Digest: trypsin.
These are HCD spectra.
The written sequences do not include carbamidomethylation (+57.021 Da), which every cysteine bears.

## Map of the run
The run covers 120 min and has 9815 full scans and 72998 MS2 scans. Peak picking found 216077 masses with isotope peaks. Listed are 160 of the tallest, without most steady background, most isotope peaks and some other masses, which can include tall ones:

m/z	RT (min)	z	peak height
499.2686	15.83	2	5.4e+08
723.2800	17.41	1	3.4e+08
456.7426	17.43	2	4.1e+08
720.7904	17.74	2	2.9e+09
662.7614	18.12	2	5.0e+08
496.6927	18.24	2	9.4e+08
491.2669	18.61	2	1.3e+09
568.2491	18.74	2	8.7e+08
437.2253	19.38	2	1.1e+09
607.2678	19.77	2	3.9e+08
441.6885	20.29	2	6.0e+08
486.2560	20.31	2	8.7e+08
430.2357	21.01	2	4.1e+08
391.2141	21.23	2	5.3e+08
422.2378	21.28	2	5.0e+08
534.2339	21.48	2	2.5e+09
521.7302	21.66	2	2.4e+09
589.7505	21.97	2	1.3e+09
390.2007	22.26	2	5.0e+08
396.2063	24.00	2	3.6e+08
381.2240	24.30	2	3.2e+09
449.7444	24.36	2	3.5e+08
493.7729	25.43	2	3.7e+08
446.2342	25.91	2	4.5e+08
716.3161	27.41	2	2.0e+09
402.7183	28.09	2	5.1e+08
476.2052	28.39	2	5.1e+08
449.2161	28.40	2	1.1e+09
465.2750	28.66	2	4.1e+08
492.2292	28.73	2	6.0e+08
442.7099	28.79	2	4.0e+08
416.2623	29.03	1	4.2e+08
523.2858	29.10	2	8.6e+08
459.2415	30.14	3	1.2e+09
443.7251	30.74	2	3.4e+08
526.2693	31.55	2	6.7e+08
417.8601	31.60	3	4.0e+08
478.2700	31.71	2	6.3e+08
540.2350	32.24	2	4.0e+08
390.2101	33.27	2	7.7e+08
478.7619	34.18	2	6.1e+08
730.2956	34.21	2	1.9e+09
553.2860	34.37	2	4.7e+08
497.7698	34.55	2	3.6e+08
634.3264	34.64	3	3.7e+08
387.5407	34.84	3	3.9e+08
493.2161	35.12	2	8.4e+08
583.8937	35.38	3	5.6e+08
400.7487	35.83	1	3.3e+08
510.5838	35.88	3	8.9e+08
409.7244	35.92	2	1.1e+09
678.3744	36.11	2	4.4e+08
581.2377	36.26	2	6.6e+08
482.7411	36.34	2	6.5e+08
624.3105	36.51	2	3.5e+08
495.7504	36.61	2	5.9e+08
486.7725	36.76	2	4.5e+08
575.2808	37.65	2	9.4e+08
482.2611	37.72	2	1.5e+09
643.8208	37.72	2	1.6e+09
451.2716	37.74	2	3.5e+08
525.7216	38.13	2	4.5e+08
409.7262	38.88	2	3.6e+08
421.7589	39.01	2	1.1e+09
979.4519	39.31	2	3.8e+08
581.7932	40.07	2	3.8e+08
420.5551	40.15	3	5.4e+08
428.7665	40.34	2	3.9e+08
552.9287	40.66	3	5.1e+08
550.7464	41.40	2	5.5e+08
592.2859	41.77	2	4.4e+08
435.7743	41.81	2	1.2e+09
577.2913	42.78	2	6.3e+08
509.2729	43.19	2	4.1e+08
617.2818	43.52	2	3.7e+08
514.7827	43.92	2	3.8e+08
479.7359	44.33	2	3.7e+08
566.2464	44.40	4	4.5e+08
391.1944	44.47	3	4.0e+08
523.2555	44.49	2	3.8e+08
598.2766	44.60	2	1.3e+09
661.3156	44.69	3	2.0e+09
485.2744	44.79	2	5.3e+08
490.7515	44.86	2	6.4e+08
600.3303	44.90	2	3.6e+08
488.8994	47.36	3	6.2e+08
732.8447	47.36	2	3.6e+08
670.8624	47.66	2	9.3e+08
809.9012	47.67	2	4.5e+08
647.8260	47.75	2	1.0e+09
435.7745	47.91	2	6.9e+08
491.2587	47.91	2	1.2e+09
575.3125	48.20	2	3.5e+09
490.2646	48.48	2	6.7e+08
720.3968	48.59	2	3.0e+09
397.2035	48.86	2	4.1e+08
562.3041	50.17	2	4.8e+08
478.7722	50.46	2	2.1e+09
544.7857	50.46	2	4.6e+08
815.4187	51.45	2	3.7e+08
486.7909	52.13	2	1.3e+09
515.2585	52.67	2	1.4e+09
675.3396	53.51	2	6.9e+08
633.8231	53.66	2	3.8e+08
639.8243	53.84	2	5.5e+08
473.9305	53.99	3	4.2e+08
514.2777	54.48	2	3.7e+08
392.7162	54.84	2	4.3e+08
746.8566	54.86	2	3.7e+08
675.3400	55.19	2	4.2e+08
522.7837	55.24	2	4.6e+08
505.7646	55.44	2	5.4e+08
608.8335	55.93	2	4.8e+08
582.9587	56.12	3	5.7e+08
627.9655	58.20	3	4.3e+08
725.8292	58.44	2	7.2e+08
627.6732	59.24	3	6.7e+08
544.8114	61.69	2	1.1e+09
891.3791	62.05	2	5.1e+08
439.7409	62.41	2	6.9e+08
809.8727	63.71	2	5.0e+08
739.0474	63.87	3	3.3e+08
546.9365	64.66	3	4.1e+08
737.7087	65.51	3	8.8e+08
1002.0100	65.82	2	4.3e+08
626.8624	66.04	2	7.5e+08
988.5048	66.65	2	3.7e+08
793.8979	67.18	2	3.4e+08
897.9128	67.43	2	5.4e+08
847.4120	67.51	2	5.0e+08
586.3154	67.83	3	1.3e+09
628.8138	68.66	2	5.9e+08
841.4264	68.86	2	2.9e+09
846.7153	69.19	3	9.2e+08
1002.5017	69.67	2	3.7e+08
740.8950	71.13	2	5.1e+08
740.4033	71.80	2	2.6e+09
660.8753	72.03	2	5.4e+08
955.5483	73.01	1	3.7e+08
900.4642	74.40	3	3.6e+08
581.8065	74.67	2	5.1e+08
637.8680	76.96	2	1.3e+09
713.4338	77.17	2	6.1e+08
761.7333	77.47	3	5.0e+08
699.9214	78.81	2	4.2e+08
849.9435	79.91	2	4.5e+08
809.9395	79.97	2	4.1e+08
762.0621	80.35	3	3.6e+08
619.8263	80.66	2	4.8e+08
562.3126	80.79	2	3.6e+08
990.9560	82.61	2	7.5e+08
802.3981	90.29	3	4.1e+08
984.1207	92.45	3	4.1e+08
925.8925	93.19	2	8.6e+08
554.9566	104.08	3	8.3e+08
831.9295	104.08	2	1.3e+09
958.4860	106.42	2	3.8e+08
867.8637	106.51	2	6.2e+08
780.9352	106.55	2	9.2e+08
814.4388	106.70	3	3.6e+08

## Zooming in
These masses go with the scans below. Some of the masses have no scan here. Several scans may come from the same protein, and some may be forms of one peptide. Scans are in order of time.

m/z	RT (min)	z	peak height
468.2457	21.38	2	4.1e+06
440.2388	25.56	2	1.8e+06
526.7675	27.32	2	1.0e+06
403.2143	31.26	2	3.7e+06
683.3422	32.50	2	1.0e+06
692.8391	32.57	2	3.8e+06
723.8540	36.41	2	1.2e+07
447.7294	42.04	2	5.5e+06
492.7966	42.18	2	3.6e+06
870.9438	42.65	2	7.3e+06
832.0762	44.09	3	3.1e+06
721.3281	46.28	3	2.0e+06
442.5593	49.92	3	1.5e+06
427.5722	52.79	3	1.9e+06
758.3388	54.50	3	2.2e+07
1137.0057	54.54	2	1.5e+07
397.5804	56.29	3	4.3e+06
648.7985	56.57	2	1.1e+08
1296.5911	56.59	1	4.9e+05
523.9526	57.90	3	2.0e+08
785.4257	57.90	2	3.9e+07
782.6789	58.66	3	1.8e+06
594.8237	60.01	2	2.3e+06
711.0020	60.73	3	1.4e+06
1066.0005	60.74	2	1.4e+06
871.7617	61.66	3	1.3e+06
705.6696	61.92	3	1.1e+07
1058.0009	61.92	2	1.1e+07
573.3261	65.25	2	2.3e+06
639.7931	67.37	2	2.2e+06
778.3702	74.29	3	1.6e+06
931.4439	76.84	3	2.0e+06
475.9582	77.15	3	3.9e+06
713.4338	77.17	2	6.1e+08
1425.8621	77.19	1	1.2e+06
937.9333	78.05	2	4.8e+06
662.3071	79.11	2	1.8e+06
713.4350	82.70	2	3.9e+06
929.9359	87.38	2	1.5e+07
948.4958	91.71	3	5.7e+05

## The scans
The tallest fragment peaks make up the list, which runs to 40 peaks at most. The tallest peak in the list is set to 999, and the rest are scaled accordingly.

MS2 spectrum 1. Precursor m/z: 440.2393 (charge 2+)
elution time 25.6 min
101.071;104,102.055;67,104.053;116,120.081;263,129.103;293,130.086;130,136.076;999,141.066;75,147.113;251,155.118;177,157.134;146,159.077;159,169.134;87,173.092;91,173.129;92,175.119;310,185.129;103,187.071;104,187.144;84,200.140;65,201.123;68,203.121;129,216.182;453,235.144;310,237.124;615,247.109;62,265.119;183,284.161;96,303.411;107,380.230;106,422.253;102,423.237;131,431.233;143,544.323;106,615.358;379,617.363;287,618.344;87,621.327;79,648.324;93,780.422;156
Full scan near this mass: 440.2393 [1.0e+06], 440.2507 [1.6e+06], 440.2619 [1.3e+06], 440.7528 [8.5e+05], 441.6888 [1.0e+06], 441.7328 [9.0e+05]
Peak labels: 175.119 (y1 +R), 431.233 (y4 +QAG), 544.323 (y5 +I), 615.358 (y6 +A), 265.119 (b2 +TY), 247.109 (b2-H2O), 237.124 (a2), 101.071 (Imm-Q), 136.076 (Imm-Y)
Putative peptide: TYAIQAGR, 99%

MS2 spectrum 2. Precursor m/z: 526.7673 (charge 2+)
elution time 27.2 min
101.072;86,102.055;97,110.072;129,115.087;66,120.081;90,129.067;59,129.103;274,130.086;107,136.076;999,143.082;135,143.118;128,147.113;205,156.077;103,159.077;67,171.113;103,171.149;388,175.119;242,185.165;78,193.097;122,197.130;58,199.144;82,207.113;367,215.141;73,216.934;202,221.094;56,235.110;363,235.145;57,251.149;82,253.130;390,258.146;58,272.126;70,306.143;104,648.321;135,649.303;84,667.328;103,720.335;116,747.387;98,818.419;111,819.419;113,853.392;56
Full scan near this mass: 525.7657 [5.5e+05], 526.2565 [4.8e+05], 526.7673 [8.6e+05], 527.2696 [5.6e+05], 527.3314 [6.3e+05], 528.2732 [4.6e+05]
Peak labels: 147.113 (y1 +K), 648.321 (y6), 747.387 (y7 +V), 818.419 (y8 +A), 235.110 (b2 +YA), 306.143 (b3 +A), 129.103 (y1-H2O), 130.086 (y1-NH3), 258.146 (y2-H2O), 207.113 (a2), 115.087 (int AA-CO), 143.082 (int AA), 143.118 (int AV-CO), 171.113 (int AV), 272.126 (int GVD), 102.055 (Imm-E), 136.076 (Imm-Y), 819.419 (y8 13C)
Putative peptide: YAAVGVDTEK, 90%

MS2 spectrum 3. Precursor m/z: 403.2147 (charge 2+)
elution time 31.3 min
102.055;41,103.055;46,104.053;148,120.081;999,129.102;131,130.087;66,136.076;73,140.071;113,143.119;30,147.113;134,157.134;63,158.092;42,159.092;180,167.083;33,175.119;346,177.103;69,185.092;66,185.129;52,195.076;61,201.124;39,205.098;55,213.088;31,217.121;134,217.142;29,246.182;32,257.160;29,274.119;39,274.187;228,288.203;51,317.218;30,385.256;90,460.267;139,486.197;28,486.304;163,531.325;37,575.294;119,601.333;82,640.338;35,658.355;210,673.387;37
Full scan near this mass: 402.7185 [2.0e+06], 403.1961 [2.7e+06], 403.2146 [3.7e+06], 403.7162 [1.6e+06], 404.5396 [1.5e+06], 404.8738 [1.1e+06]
Peak labels: 175.119 (y1 +R), 288.203 (y2 +I), 385.256 (y3 +P), 486.304 (y4 +T), 601.333 (y5 +D), 658.355 (y6 +G), 205.098 (b2 +FG), 158.092 (y1-NH3), 640.338 (y6-H2O), 177.103 (a2), 120.081 (Imm-F)
Putative peptide: FGDTPIR, 99%

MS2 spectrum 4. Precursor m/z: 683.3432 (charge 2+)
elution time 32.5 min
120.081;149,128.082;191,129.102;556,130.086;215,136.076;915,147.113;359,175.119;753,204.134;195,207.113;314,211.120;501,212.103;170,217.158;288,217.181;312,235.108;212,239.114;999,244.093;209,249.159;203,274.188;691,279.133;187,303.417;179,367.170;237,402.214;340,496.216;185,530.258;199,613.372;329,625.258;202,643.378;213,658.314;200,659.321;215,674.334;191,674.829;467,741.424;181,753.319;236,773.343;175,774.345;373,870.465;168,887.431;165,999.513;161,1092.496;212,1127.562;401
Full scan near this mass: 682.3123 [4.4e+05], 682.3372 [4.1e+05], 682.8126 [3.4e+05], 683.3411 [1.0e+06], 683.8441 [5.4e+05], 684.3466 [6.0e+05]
Peak labels: none made
Putative peptide: unassigned

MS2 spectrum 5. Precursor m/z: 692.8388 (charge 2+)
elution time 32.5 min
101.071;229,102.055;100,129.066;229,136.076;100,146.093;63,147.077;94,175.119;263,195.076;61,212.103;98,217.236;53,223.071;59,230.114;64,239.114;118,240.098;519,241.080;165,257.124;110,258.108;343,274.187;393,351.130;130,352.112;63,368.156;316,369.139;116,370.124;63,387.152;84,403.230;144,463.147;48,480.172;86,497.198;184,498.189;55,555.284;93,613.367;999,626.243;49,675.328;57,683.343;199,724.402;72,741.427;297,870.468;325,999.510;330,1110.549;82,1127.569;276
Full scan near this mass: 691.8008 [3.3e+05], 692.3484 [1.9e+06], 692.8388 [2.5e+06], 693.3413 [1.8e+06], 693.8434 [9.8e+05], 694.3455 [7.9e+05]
Peak labels: 175.119 (y1 +R), 274.187 (y2 +V), 403.230 (y3 +E), 613.367 (y5 +PL), 741.427 (y6 +Q), 870.468 (y7 +E), 999.510 (y8 +E), 1127.569 (y9 +Q), 258.108 (b2 +Q(deam)Q), 724.402 (y6-NH3), 1110.549 (y9-NH3), 555.284 (y9-H2O++), 240.098 (b2-H2O), 241.080 (b2-NH3), 368.156 (b3-H2O), 369.139 (b3-NH3), 497.198 (b4-H2O), 626.243 (b5-H2O), 102.055 (a1), 230.114 (a2), 257.124 (int QQ), 387.152 (int QEE), 101.071 (Imm-Q)
Putative peptide: Q(deam)QQEEQPLEVR, 55%; alternatively QQ(deam)QEEQPLEVR, 45%
The fragments leave the site open.

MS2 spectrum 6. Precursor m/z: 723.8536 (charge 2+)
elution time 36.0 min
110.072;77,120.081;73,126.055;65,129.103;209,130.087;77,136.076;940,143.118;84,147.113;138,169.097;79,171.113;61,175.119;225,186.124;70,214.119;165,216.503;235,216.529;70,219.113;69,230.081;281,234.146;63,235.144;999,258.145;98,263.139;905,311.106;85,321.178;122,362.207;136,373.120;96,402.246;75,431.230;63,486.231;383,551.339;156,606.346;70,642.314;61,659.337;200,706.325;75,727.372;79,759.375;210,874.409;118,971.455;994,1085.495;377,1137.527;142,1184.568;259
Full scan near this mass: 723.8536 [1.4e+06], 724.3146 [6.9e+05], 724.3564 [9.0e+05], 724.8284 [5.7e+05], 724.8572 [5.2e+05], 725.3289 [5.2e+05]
Peak labels: 175.119 (y1 +R), 402.246 (y3 +NL), 759.375 (y6 +NNE), 874.409 (y7 +D), 971.455 (y8 +P), 486.231 (y8++), 1085.495 (y9 +N), 1184.568 (y10 +V), 263.139 (b2 +YV), 362.207 (b3 +V), 235.144 (a2), 186.124 (int VN-CO), 214.119 (int VN), 136.076 (Imm-Y)
Putative peptide: YVVNPDNNENLR, 99%

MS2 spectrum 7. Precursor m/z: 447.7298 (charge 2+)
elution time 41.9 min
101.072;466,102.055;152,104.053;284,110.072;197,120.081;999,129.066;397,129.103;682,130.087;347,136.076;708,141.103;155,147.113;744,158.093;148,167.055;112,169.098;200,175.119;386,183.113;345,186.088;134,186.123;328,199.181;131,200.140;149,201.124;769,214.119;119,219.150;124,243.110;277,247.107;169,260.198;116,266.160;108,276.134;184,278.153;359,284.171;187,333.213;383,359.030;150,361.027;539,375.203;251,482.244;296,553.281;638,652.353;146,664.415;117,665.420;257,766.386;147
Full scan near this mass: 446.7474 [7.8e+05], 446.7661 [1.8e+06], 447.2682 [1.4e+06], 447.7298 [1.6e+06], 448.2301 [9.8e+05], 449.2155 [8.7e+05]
Peak labels: 147.113 (y1 +K), 278.153 (y2 +M), 482.244 (y4 +GF), 553.281 (y5 +A), 652.353 (y6 +V), 766.386 (y7 +N), 129.066 (b2 +GA), 243.110 (b3 +N), 129.103 (y1-H2O), 130.087 (y1-NH3), 101.072 (a2), 158.093 (int AN-CO), 186.088 (int AN), 186.123 (int NV-CO), 214.119 (int NV), 276.134 (int AGF), 375.203 (int VAGF), 104.053 (Imm-M), 120.081 (Imm-F)
Putative peptide: GANVAGFMK, 99%

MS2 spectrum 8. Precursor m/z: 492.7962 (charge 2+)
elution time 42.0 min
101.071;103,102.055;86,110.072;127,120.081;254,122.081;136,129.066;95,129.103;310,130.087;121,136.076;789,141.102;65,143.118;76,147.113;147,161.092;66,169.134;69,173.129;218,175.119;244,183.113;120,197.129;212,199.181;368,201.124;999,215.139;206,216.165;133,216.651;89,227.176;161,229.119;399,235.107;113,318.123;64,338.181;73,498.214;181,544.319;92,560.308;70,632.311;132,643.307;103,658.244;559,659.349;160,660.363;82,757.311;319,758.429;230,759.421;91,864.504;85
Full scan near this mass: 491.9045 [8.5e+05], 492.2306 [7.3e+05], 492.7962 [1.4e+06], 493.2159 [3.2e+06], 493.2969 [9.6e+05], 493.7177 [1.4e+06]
Peak labels: 147.113 (y1 +K), 544.319 (y5), 659.349 (y6 +D), 227.176 (b2 +IL), 129.103 (y1-H2O), 130.087 (y1-NH3), 199.181 (a2)
Putative peptide: ILVDRPSGK, 85%; alternatively none of these, 15%

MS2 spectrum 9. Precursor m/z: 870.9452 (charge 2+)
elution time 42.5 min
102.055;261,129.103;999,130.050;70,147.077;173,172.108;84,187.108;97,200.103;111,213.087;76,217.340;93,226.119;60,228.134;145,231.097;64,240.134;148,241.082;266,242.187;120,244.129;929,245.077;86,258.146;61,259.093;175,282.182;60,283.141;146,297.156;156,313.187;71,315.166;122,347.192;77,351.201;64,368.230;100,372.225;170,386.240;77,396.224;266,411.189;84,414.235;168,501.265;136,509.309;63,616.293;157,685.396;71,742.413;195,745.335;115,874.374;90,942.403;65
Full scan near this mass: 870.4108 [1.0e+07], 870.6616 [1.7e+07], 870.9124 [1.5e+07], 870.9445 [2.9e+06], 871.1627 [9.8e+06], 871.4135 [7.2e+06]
Peak labels: none made
Putative peptide: not identified

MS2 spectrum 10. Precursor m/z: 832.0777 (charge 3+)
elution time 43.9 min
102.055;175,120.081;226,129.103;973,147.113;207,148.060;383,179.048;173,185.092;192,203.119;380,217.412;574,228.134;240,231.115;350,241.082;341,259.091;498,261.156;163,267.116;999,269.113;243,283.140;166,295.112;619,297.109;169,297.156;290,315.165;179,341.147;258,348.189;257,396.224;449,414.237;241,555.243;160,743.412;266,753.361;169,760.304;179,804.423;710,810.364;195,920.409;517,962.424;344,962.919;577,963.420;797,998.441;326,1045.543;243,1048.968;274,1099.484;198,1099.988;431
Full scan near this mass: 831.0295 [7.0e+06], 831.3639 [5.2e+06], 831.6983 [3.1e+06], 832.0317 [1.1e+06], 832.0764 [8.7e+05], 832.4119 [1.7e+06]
Peak labels: 148.060 (y1 +E), 760.304 (y6), 920.409 (y15++), 228.134 (b3 +GGL), 315.165 (b4 +S), 414.237 (b5 +V), 259.091 (y2-H2O), 297.156 (b4-H2O), 396.224 (b5-H2O), 102.055 (Imm-E)
Putative peptide: GGLSVIKPPTDEQQQRPQEEEE, 90%

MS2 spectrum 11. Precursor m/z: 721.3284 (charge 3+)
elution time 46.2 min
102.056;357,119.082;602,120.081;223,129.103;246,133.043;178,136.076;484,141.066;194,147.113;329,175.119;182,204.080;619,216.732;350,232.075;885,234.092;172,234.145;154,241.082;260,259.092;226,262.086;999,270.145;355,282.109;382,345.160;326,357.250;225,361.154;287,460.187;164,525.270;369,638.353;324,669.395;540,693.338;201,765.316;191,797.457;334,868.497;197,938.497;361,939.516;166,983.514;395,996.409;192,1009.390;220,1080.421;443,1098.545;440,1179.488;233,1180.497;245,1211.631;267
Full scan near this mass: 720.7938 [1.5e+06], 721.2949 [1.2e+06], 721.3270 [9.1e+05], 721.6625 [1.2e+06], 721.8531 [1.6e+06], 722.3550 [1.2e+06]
Peak labels: 147.113 (y1 +K), 234.145 (y2 +S), 525.270 (y5 +SGF), 638.353 (y6 +L), 938.497 (y10), 129.103 (y1-H2O), 102.056 (Imm-E), 120.081 (Imm-F)
Putative peptide: GQHQQEEEEEGGSVLSGFSK, 90%

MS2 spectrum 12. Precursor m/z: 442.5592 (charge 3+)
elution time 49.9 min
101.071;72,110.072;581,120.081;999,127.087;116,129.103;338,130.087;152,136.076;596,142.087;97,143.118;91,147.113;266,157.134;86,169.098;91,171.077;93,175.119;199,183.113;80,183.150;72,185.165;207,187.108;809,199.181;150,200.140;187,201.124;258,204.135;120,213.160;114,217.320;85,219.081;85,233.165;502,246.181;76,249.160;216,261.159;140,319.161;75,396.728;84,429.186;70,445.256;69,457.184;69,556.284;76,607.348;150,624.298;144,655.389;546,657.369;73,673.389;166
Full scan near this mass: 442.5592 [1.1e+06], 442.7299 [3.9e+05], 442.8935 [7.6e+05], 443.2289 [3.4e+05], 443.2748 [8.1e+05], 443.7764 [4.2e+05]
Peak labels: 175.119 (y1 +R), 445.256 (y4 +NVG), 655.389 (y6 +PI), 396.728 (y7++ +H), 556.284 (y10++ +DGF), 187.108 (a2), 457.184 (int DGFH), 110.072 (Imm-H), 120.081 (Imm-F)
Putative peptide: DVDGFHPINVGR, 90%

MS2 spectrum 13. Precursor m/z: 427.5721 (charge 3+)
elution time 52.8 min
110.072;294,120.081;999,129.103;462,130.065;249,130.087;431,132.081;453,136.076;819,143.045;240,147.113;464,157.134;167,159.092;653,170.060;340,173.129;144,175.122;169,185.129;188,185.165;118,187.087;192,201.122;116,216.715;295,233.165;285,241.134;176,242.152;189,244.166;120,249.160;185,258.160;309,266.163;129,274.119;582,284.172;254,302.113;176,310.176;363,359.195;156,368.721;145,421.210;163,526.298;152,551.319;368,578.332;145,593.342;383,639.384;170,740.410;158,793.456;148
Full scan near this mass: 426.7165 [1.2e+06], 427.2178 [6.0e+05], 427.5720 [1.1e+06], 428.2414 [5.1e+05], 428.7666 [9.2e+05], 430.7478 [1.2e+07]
Peak labels: 147.113 (y1 +K), 284.172 (y2 +H), 526.298 (y4 +EI), 639.384 (y5 +L), 368.721 (y6++ +P), 793.456 (y7 +G), 129.103 (y1-H2O), 130.087 (y1-NH3), 266.163 (y2-H2O), 258.160 (a2), 359.195 (int VTTG), 110.072 (Imm-H), 159.092 (Imm-W)
Putative peptide: WVTTGPLEIHK, 99%

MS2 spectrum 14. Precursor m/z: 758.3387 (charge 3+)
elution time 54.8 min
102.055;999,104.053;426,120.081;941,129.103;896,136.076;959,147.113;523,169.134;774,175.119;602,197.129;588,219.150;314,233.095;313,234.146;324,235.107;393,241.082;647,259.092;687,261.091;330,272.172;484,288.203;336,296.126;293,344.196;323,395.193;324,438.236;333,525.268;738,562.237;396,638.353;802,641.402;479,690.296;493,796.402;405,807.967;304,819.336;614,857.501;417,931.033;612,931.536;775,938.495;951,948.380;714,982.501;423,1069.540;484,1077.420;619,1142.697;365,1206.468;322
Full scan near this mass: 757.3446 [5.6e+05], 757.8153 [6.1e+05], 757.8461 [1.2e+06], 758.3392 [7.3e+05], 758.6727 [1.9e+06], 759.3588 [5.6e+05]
Relative to scan 11, this peptide measures about 111.03 Da heavier. Recurring here: that scan's y1, y2, y5, y6 and y10.
Peak labels: 147.113 (y1 +K), 234.146 (y2 +S), 438.236 (y4 +GF), 525.268 (y5 +S), 638.353 (y6 +L), 938.495 (y10), 562.237 (b5), 690.296 (b6 +Q), 819.336 (b7 +E), 948.380 (b8 +E), 1077.420 (b9 +E), 1206.468 (b10 +E), 129.103 (y1-H2O), 102.055 (Imm-E), 120.081 (Imm-F)
Putative peptide: (pyro)-QGQHQQEEEEEGGSVLSGFSK, 99%

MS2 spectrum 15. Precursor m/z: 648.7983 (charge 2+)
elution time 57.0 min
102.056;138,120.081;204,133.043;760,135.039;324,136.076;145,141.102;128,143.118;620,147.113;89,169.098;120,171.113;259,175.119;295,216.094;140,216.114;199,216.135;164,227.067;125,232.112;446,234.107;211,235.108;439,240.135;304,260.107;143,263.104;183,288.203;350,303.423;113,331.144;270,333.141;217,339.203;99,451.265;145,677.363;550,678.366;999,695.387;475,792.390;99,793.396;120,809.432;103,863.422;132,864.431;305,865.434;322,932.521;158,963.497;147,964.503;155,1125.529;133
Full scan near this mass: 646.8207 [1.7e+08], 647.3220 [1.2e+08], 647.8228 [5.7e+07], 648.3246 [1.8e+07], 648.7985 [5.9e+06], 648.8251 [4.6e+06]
Peak labels: 175.119 (y1 +R), 288.203 (y2 +L), 451.265 (y3 +Y), 695.387 (y5 +PF), 809.432 (y6 +N), 678.366 (y5-NH3), 227.067 (b2-H2O), 102.056 (a1), 120.081 (Imm-F), 136.076 (Imm-Y)
Putative peptide: EDENNPFYLR, 99%

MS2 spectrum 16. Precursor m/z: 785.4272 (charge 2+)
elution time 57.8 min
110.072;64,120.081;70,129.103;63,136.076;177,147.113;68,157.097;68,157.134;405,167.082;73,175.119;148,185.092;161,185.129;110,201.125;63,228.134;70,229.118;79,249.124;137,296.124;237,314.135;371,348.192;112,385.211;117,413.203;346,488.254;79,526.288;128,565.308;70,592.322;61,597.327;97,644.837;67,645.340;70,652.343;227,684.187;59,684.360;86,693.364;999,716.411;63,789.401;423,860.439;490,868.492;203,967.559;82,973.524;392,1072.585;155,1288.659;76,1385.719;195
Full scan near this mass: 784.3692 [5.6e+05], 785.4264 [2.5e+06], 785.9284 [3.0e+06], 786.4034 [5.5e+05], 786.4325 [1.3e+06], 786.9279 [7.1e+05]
Peak labels: 175.119 (y1 +R), 565.308 (y4 +YNL), 652.343 (y5 +S), 789.401 (y6 +H), 860.439 (y7 +A), 973.524 (y8 +L), 1072.585 (y9 +V), 1288.659 (y11 +SE), 644.837 (y11++), 1385.719 (y12 +P), 693.364 (y12++), 185.129 (b2 +AI), 597.327 (b6), 592.322 (y10-H2O++), 684.360 (y12-H2O++), 157.134 (a2), 157.097 (int PS-CO), 167.082 (int PS-H2O), 185.092 (int PS), 201.125 (int EV-CO), 228.134 (int NL), 229.118 (int EV), 296.124 (int PSE-H2O), 314.135 (int PSE), 413.203 (int PSEV), 526.288 (int PSEVL), 110.072 (Imm-H), 136.076 (Imm-Y), 645.340 (y11++ 13C)
Putative peptide: AIPSEVLAHSYNLR, 99%

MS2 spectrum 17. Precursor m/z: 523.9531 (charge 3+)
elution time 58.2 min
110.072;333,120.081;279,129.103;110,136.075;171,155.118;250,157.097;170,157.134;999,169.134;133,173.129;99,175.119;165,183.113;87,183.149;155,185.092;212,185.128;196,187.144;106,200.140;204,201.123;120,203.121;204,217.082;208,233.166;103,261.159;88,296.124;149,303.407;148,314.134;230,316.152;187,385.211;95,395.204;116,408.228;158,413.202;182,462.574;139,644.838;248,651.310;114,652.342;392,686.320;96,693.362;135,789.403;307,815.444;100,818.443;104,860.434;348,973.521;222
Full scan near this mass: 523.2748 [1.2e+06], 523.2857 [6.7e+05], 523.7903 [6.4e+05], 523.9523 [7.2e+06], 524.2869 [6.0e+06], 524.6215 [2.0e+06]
Same neutral mass as scan 16, at another charge and at about the same time. The peaks in common include that scan's b2, y1, y5, y6, y7, y8, y11++ and y12++.
Peak labels: 175.119 (y1 +R), 652.342 (y5), 789.403 (y6 +H), 395.204 (y6++), 860.434 (y7 +A), 973.521 (y8 +L), 644.838 (y11++ +SEV), 693.362 (y12++ +P), 462.574 (y12+++), 185.128 (b2 +AI), 157.134 (a2), 157.097 (int PS-CO), 185.092 (int PS), 217.082 (int SE), 296.124 (int PSE-H2O), 314.134 (int PSE), 316.152 (int SEV), 413.202 (int PSEV), 110.072 (Imm-H), 136.075 (Imm-Y)
Putative peptide: AIPSEVLAHSYNLR, 99%

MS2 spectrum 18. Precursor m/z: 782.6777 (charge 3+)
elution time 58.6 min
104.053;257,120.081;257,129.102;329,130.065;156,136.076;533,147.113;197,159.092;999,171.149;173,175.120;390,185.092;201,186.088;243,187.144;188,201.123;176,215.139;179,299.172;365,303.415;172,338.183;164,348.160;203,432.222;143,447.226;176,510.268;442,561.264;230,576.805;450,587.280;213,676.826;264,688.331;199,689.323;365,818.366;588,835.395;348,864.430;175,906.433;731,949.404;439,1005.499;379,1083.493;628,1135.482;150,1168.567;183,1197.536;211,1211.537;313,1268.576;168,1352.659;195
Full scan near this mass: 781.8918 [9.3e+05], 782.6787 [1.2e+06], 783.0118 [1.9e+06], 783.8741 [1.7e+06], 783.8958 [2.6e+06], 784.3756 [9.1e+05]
Peak labels: none made
Putative peptide: not identified

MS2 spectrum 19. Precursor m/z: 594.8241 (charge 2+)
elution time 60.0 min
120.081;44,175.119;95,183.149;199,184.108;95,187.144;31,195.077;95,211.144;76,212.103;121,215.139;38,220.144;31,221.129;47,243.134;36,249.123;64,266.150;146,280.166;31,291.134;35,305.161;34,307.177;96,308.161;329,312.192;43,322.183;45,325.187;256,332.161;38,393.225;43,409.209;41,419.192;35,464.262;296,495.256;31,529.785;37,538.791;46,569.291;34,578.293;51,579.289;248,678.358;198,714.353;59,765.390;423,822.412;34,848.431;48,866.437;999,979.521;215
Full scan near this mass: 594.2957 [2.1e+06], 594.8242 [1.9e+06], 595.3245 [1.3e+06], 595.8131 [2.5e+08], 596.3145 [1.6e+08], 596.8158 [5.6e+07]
Peak labels: 175.119 (y1 +R), 714.353 (y7), 249.123 (b2 +TF), 221.129 (a2), 120.081 (Imm-F)
Putative peptide: TFIIPDNVGGR, 90%

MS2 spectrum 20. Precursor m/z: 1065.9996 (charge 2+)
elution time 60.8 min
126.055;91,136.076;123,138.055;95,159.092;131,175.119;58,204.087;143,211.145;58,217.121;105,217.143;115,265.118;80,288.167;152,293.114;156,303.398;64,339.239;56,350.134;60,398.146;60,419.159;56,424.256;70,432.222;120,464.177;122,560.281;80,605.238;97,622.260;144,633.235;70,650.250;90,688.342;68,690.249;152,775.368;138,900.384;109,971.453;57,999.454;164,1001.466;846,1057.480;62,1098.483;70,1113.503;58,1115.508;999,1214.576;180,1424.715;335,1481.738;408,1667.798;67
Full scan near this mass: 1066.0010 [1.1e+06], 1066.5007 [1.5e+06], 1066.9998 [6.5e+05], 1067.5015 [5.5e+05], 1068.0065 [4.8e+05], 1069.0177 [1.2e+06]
Peak labels: 175.119 (y1 +R), 288.167 (y2 +P(ox)), 432.222 (y4 +GS), 560.281 (y5 +Q), 688.342 (y6 +Q), 775.368 (y7 +S), 1001.466 (y9 +PE), 1115.508 (y10 +N), 1214.576 (y11 +V), 1424.715 (y13 +PL), 1481.738 (y14 +G), 293.114 (b2 +YE), 350.134 (b3 +G), 464.177 (b4 +N), 1098.483 (y10-NH3), 633.235 (b5-NH3), 690.249 (b6-NH3), 900.384 (b8-NH3), 999.454 (b9-NH3), 1113.503 (b10-NH3), 265.118 (a2), 1057.480 (precursor-NH3++), 211.145 (int PL), 424.256 (int PLVN), 136.076 (Imm-Y), 159.092 (Imm-W)
Putative peptide: YEGNWGPLVNPESQQGSP(ox)R, 90%

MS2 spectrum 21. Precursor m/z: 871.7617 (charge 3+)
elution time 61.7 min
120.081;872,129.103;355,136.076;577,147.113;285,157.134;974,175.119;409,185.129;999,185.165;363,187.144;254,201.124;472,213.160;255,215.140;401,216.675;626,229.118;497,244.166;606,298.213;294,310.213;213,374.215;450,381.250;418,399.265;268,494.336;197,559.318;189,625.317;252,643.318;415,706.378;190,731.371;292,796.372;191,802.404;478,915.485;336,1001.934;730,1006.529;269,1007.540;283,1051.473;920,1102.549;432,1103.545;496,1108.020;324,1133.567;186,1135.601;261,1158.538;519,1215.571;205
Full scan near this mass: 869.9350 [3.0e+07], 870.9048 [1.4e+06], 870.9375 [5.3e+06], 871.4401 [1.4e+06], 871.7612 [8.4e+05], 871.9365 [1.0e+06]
Peak labels: 175.119 (y1 +R), 374.215 (y3 +AQ), 643.318 (y6 +PGD), 796.372 (y7 +H(ox)), 1001.934 (y17++), 1051.473 (y18++ +V), 1108.020 (y19++ +L), 1158.538 (y20++ +T), 185.129 (b2 +AI), 298.213 (b3 +L), 399.265 (b4 +T), 625.317 (y6-H2O), 381.250 (b4-H2O), 494.336 (b5-H2O), 157.134 (a2), 185.165 (int LV-CO), 187.144 (int LT-CO), 213.160 (int LV), 215.140 (int LT), 136.076 (Imm-Y)
Putative peptide: AILTLVNNDDRDSYNLH(ox)PGDAQR, 40%; alternatively none of these, 60%

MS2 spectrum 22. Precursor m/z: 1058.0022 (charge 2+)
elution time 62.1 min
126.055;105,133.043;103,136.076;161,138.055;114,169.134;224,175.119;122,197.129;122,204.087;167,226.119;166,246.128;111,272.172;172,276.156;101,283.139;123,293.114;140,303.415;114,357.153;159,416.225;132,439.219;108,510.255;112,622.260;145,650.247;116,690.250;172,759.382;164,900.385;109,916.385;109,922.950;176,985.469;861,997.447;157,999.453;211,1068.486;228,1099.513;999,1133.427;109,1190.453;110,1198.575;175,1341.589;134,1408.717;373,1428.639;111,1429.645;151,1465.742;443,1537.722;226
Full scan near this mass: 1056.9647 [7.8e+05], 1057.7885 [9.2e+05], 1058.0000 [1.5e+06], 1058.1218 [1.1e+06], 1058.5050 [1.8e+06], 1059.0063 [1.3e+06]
Relative to scan 20, the neutral mass is about 15.99 Da lighter. Shared peaks include that scan's b2 and y1. Shifted by that mass: scan 20's y2 to 272.172, y4 to 416.225, y7 to 759.382, y9 to 985.469, y10 to 1099.513.
Peak labels: 175.119 (y1 +R), 272.172 (y2 +P), 416.225 (y4 +GS), 759.382 (y7 +SQQ), 985.469 (y9 +PE), 1099.513 (y10 +N), 1198.575 (y11 +V), 1408.717 (y13 +PL), 1465.742 (y14 +G), 293.114 (b2 +YE), 690.250 (b6-NH3), 900.385 (b8-NH3), 999.453 (b9-NH3), 136.076 (Imm-Y)
Putative peptide: YEGNWGPLVNPESQQGSPR, 99%
Likely co-fragmented peptide: APGSSLGCGEGCGPQGCPVCLAEETQAYEK (3+), giving 226.119 (b3), 276.156 (y2), 439.219 (y3), 510.255 (y4), 916.385 (b10), 997.447 (y8), 1068.486 (y9), 1133.427 (b12), 1190.453 (b13), 1537.722 (y13)

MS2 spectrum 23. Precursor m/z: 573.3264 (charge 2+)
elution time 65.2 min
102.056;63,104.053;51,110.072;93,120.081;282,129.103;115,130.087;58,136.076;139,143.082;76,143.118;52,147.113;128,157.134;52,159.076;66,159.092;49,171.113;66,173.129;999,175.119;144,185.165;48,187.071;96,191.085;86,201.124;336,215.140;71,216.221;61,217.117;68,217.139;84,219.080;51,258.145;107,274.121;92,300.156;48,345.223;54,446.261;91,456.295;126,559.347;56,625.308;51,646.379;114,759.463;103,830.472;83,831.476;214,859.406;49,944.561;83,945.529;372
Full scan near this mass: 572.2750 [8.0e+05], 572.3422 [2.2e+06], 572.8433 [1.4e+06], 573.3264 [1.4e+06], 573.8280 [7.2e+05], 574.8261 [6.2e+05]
Peak labels: 147.113 (y1 +K), 646.379 (y5), 759.463 (y6 +L), 258.145 (b3 +VGT), 130.087 (y1-NH3), 129.103 (a2), 102.056 (Imm-E)
Putative peptide: VGTELEKLEK, 55%; alternatively VTGELEKLEK, 25%; alternatively none of these, 20%
The peaks leave doubt about the order of one residue pair.

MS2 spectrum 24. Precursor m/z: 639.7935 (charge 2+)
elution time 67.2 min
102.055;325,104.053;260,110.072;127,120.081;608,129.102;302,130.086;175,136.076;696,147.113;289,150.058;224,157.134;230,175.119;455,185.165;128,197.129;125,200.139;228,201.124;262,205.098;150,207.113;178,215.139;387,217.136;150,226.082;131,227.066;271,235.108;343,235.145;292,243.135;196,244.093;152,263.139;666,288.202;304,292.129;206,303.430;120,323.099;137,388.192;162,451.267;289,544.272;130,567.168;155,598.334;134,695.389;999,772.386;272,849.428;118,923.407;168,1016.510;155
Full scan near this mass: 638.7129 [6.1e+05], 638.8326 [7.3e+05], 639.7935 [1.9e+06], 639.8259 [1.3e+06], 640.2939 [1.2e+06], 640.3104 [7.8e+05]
Peak labels: 175.119 (y1 +R), 288.202 (y2 +L), 451.267 (y3 +Y), 598.334 (y4 +F), 695.389 (y5 +P), 227.066 (b2 +ED(-h2o)), 567.168 (b5-NH3), 102.055 (a1), 120.081 (Imm-F), 136.076 (Imm-Y)
Putative peptide: ED(-h2o)ENNPFYLR, 45%; alternatively EDE(-h2o)NNPFYLR, 25%; alternatively E(-h2o)DENNPFYLR, 20%; alternatively none of these, 10%
The fragments leave the site open.

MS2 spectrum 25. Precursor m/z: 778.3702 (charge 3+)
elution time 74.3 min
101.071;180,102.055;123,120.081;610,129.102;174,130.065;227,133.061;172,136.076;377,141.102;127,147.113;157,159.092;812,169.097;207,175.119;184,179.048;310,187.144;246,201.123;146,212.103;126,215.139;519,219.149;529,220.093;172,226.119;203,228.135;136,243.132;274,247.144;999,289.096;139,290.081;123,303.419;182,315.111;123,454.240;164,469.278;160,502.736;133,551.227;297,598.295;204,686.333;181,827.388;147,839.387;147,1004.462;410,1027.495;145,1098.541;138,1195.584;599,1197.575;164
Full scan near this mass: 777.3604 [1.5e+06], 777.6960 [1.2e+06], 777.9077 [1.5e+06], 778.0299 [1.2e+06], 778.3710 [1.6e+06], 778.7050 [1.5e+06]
Peak labels: 179.048 (y1 +C), 551.227 (y4 +PFQ), 1004.462 (y8), 502.736 (y8++), 243.132 (b2 +IE), 686.333 (b7), 289.096 (y2-H2O), 290.081 (y2-NH3), 1197.575 (b11-H2O), 215.139 (a2), 228.135 (int GGL), 454.240 (int PNNK), 101.071 (Imm-Q), 102.055 (Imm-E), 120.081 (Imm-F), 159.092 (Imm-W)
Putative peptide: IESEGGLIETWNPNNKPFQC, 90%

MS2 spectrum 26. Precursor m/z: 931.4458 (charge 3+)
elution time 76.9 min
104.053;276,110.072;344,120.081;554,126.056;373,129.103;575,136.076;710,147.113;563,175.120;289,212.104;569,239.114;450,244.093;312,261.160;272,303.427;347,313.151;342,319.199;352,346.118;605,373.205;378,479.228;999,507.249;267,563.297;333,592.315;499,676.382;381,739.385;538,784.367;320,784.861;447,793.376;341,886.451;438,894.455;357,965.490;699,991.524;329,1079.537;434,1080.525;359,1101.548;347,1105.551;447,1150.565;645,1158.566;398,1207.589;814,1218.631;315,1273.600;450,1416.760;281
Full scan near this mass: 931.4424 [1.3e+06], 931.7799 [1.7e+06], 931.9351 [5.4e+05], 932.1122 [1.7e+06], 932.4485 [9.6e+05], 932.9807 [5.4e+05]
Peak labels: 147.113 (y1 +K), 319.199 (y3 +TA), 479.228 (y4 +C), 592.315 (y5 +I), 739.385 (y6 +F), 886.451 (y7 +F), 1101.548 (y9 +SQ), 1158.566 (y10 +G), 239.114 (b2 +HT), 563.297 (b6), 676.382 (b7 +L), 894.455 (b9 +SM), 965.490 (b10 +A), 1079.537 (b11 +N), 1150.565 (b12 +A), 1207.589 (b13 +G), 129.103 (y1-H2O), 784.367 (y14-NH3++), 373.205 (b8-H2O++), 212.104 (int PN), 261.160 (int FI), 313.151 (int PNT), 104.053 (Imm-M), 110.072 (Imm-H), 120.081 (Imm-F), 784.861 (y14-NH3++ 13C)
Putative peptide: HTGPGILSMANAGPNTNGSQFFICTAK selected as M+1, 90%

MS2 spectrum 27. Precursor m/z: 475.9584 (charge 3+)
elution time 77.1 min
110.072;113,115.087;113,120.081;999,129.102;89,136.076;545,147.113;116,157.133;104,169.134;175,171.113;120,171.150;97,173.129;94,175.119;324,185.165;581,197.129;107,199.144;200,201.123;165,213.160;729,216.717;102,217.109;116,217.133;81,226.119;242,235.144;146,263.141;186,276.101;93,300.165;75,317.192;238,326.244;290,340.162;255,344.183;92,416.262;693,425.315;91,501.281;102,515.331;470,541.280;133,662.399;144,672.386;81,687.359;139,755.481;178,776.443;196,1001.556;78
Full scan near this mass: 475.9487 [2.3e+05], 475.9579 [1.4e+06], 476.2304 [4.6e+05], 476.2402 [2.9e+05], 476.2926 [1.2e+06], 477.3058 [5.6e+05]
Peak labels: 175.119 (y1 +R), 317.192 (y3 +AA), 416.262 (y4 +V), 515.331 (y5 +V), 662.399 (y6 +F), 776.443 (y7 +N), 1001.556 (y9 +PQ), 501.281 (y9++), 213.160 (b2 +VL), 326.244 (b3 +I), 425.315 (b4 +V), 300.165 (y3-NH3), 185.165 (a2), 169.134 (int VP-CO), 171.113 (int VA), 171.150 (int VV-CO), 197.129 (int VP), 199.144 (int VV), 226.119 (int PQ), 340.162 (int PQN), 120.081 (Imm-F)
Putative peptide: VLIVPQNFVVAAR, 99%

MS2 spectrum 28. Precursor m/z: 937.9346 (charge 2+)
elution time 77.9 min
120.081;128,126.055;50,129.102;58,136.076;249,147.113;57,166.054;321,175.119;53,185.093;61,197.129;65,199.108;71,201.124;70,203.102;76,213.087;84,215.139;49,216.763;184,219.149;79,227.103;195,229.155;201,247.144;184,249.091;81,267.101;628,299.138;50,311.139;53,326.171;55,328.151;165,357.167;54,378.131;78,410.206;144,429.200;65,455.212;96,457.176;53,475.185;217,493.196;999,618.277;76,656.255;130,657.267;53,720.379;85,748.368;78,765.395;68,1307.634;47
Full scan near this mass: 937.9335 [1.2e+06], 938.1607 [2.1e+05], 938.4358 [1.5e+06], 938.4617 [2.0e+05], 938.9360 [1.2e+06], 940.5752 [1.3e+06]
Peak labels: 166.054 (y1 +M(ox)), 267.101 (y2 +T), 493.196 (y4 +PE), 656.255 (y5 +Y), 247.144 (b2 +VF), 410.206 (b3 +Y), 765.395 (b7), 203.102 (y2-CH4SO), 249.091 (y2-H2O), 378.131 (y3-H2O), 429.200 (y4-CH4SO), 475.185 (y4-H2O), 748.368 (b7-NH3), 219.149 (a2), 185.093 (int PD-CO), 199.108 (int PE-CO), 213.087 (int PD), 227.103 (int PE), 311.139 (int FY), 326.171 (int PDI), 328.151 (int PET), 455.212 (int PDIE), 618.277 (int PDIEY), 120.081 (Imm-F), 136.076 (Imm-Y)
Putative peptide: VFYLAGNPDIEYPETM(ox), 90%

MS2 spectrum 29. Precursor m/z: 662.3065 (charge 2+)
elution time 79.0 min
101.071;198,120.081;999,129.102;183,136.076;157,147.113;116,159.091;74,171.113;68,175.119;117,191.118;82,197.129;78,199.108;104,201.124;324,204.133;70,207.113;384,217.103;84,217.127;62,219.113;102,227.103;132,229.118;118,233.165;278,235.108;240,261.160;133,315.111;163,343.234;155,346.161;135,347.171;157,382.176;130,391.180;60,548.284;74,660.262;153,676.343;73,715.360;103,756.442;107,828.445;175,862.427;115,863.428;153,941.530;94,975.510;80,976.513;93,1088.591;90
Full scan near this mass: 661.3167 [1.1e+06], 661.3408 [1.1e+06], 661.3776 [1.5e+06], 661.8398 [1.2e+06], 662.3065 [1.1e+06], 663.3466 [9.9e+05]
Peak labels: 346.161 (y3 +PET), 660.262 (y6 +PGC), 101.071 (a2), 315.111 (int PGC), 120.081 (Imm-F)
Putative peptide: GAIGFAFPGCPET, 60%; alternatively none of these, 40%

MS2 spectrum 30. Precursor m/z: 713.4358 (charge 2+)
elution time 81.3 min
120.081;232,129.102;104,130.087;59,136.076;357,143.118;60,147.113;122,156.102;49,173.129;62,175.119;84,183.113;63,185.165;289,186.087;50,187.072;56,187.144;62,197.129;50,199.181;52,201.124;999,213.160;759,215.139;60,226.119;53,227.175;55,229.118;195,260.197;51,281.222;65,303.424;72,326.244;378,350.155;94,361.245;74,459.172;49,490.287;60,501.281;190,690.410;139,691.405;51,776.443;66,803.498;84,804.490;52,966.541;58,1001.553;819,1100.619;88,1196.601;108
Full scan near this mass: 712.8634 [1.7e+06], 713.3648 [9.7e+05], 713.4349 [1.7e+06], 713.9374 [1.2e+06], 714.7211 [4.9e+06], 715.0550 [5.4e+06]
Same neutral mass as scan 27, in a different charge state, but 4 min later. Shared peaks include scan 27's b2, b3, y1, y7, y9 and y9++.
Peak labels: 175.119 (y1 +R), 776.443 (y7), 1001.553 (y9 +PQ), 501.281 (y9++), 1100.619 (y10 +V), 213.160 (b2 +VL), 326.244 (b3 +I), 185.165 (a2), 197.129 (int VP), 199.181 (int LI-CO), 226.119 (int PQ), 227.175 (int LI), 120.081 (Imm-F)
Putative peptide: VLIVPQNFVVAAR, 90%

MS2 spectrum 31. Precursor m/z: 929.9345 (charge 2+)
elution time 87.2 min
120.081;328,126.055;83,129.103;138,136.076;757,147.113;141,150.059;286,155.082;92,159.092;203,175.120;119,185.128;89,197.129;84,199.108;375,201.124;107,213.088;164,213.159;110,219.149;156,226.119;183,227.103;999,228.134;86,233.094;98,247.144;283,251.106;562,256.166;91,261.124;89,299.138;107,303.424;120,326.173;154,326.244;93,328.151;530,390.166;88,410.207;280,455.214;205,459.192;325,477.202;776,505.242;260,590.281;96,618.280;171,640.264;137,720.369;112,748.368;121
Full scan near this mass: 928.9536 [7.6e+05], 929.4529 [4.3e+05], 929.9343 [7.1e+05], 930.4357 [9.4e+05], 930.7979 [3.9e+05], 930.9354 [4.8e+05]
Against scan 28, this peptide measures about 16.00 Da lighter. Shared peaks include scan 28's b2 and b3. Moved by the same mass: that scan's y1 to 150.059, y2 to 251.106, y4 to 477.202, y5 to 640.264.
Peak labels: 150.059 (y1 +M), 251.106 (y2 +T), 477.202 (y4 +PE), 640.264 (y5 +Y), 247.144 (b2 +VF), 410.207 (b3 +Y), 233.094 (y2-H2O), 459.192 (y4-H2O), 748.368 (b7-NH3), 219.149 (a2), 185.128 (int LA), 199.108 (int PE-CO), 213.088 (int PD), 227.103 (int PE), 261.124 (int YP), 326.173 (int PDI), 328.151 (int PET), 390.166 (int EYP), 455.214 (int PDIE), 618.280 (int PDIEY), 120.081 (Imm-F), 136.076 (Imm-Y)
Putative peptide: VFYLAGNPDIEYPETM, 90%

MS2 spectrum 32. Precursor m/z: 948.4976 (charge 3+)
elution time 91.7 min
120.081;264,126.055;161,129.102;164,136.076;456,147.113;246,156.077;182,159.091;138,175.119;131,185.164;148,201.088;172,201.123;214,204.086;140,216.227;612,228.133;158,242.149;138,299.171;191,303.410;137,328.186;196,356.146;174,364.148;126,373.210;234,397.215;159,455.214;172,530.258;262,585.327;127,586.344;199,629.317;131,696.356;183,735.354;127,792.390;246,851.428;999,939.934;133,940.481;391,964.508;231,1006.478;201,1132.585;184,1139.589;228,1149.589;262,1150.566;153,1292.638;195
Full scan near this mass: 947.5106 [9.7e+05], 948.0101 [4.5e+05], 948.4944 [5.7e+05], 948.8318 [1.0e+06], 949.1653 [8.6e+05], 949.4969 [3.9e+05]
Peak labels: 156.077 (y1 +H), 397.215 (y3 +IQ), 851.428 (y7), 964.508 (y8 +L), 1149.589 (y10 +NA), 1139.589 (b11), 940.481 (b19++), 1132.585 (y10-NH3), 242.149 (int LAG), 299.171 (int NLA), 356.146 (int PEE), 455.214 (int PEEV), 696.356 (int PEEVIQ)
Putative peptide: TNDRPSIGNLAGANSLLNALPEEVIQH, 60%; alternatively none of these, 40%

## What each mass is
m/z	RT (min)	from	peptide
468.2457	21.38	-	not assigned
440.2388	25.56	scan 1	TYAIQAGR
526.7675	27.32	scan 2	YAAVGVDTEK
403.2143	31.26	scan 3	FGDTPIR
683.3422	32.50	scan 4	not assigned
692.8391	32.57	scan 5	Q(deam)QQEEQPLEVR (site uncertain)
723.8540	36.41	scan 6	YVVNPDNNENLR
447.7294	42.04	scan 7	GANVAGFMK
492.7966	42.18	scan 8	ILVDRPSGK
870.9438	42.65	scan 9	not assigned
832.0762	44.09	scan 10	GGLSVIKPPTDEQQQRPQEEEE
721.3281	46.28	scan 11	GQHQQEEEEEGGSVLSGFSK
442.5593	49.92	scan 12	DVDGFHPINVGR
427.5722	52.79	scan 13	WVTTGPLEIHK
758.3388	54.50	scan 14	(pyro)-QGQHQQEEEEEGGSVLSGFSK
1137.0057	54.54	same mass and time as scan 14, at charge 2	(pyro)-QGQHQQEEEEEGGSVLSGFSK
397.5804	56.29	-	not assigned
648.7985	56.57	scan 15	EDENNPFYLR
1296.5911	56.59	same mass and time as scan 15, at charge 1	EDENNPFYLR
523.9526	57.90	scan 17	AIPSEVLAHSYNLR
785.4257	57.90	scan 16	AIPSEVLAHSYNLR
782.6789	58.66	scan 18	not assigned
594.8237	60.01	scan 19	TFIIPDNVGGR
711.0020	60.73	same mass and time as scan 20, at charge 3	YEGNWGPLVNPESQQGSP(ox)R
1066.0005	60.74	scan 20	YEGNWGPLVNPESQQGSP(ox)R
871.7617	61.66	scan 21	AILTLVNNDDRDSYNLH(ox)PGDAQR (only a guess)
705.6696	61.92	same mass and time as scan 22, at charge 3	YEGNWGPLVNPESQQGSPR
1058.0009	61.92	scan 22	YEGNWGPLVNPESQQGSPR
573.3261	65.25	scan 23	VGTELEKLEK (uncertain)
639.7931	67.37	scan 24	ED(-h2o)ENNPFYLR (site uncertain)
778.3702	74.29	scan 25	IESEGGLIETWNPNNKPFQC
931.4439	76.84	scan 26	HTGPGILSMANAGPNTNGSQFFICTAK selected as M+1
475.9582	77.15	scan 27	VLIVPQNFVVAAR
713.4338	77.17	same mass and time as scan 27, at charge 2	VLIVPQNFVVAAR
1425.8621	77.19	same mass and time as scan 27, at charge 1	VLIVPQNFVVAAR
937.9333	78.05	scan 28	VFYLAGNPDIEYPETM(ox)
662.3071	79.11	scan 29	GAIGFAFPGCPET (uncertain)
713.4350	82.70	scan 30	VLIVPQNFVVAAR
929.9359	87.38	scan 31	VFYLAGNPDIEYPETM
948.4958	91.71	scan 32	TNDRPSIGNLAGANSLLNALPEEVIQH (uncertain)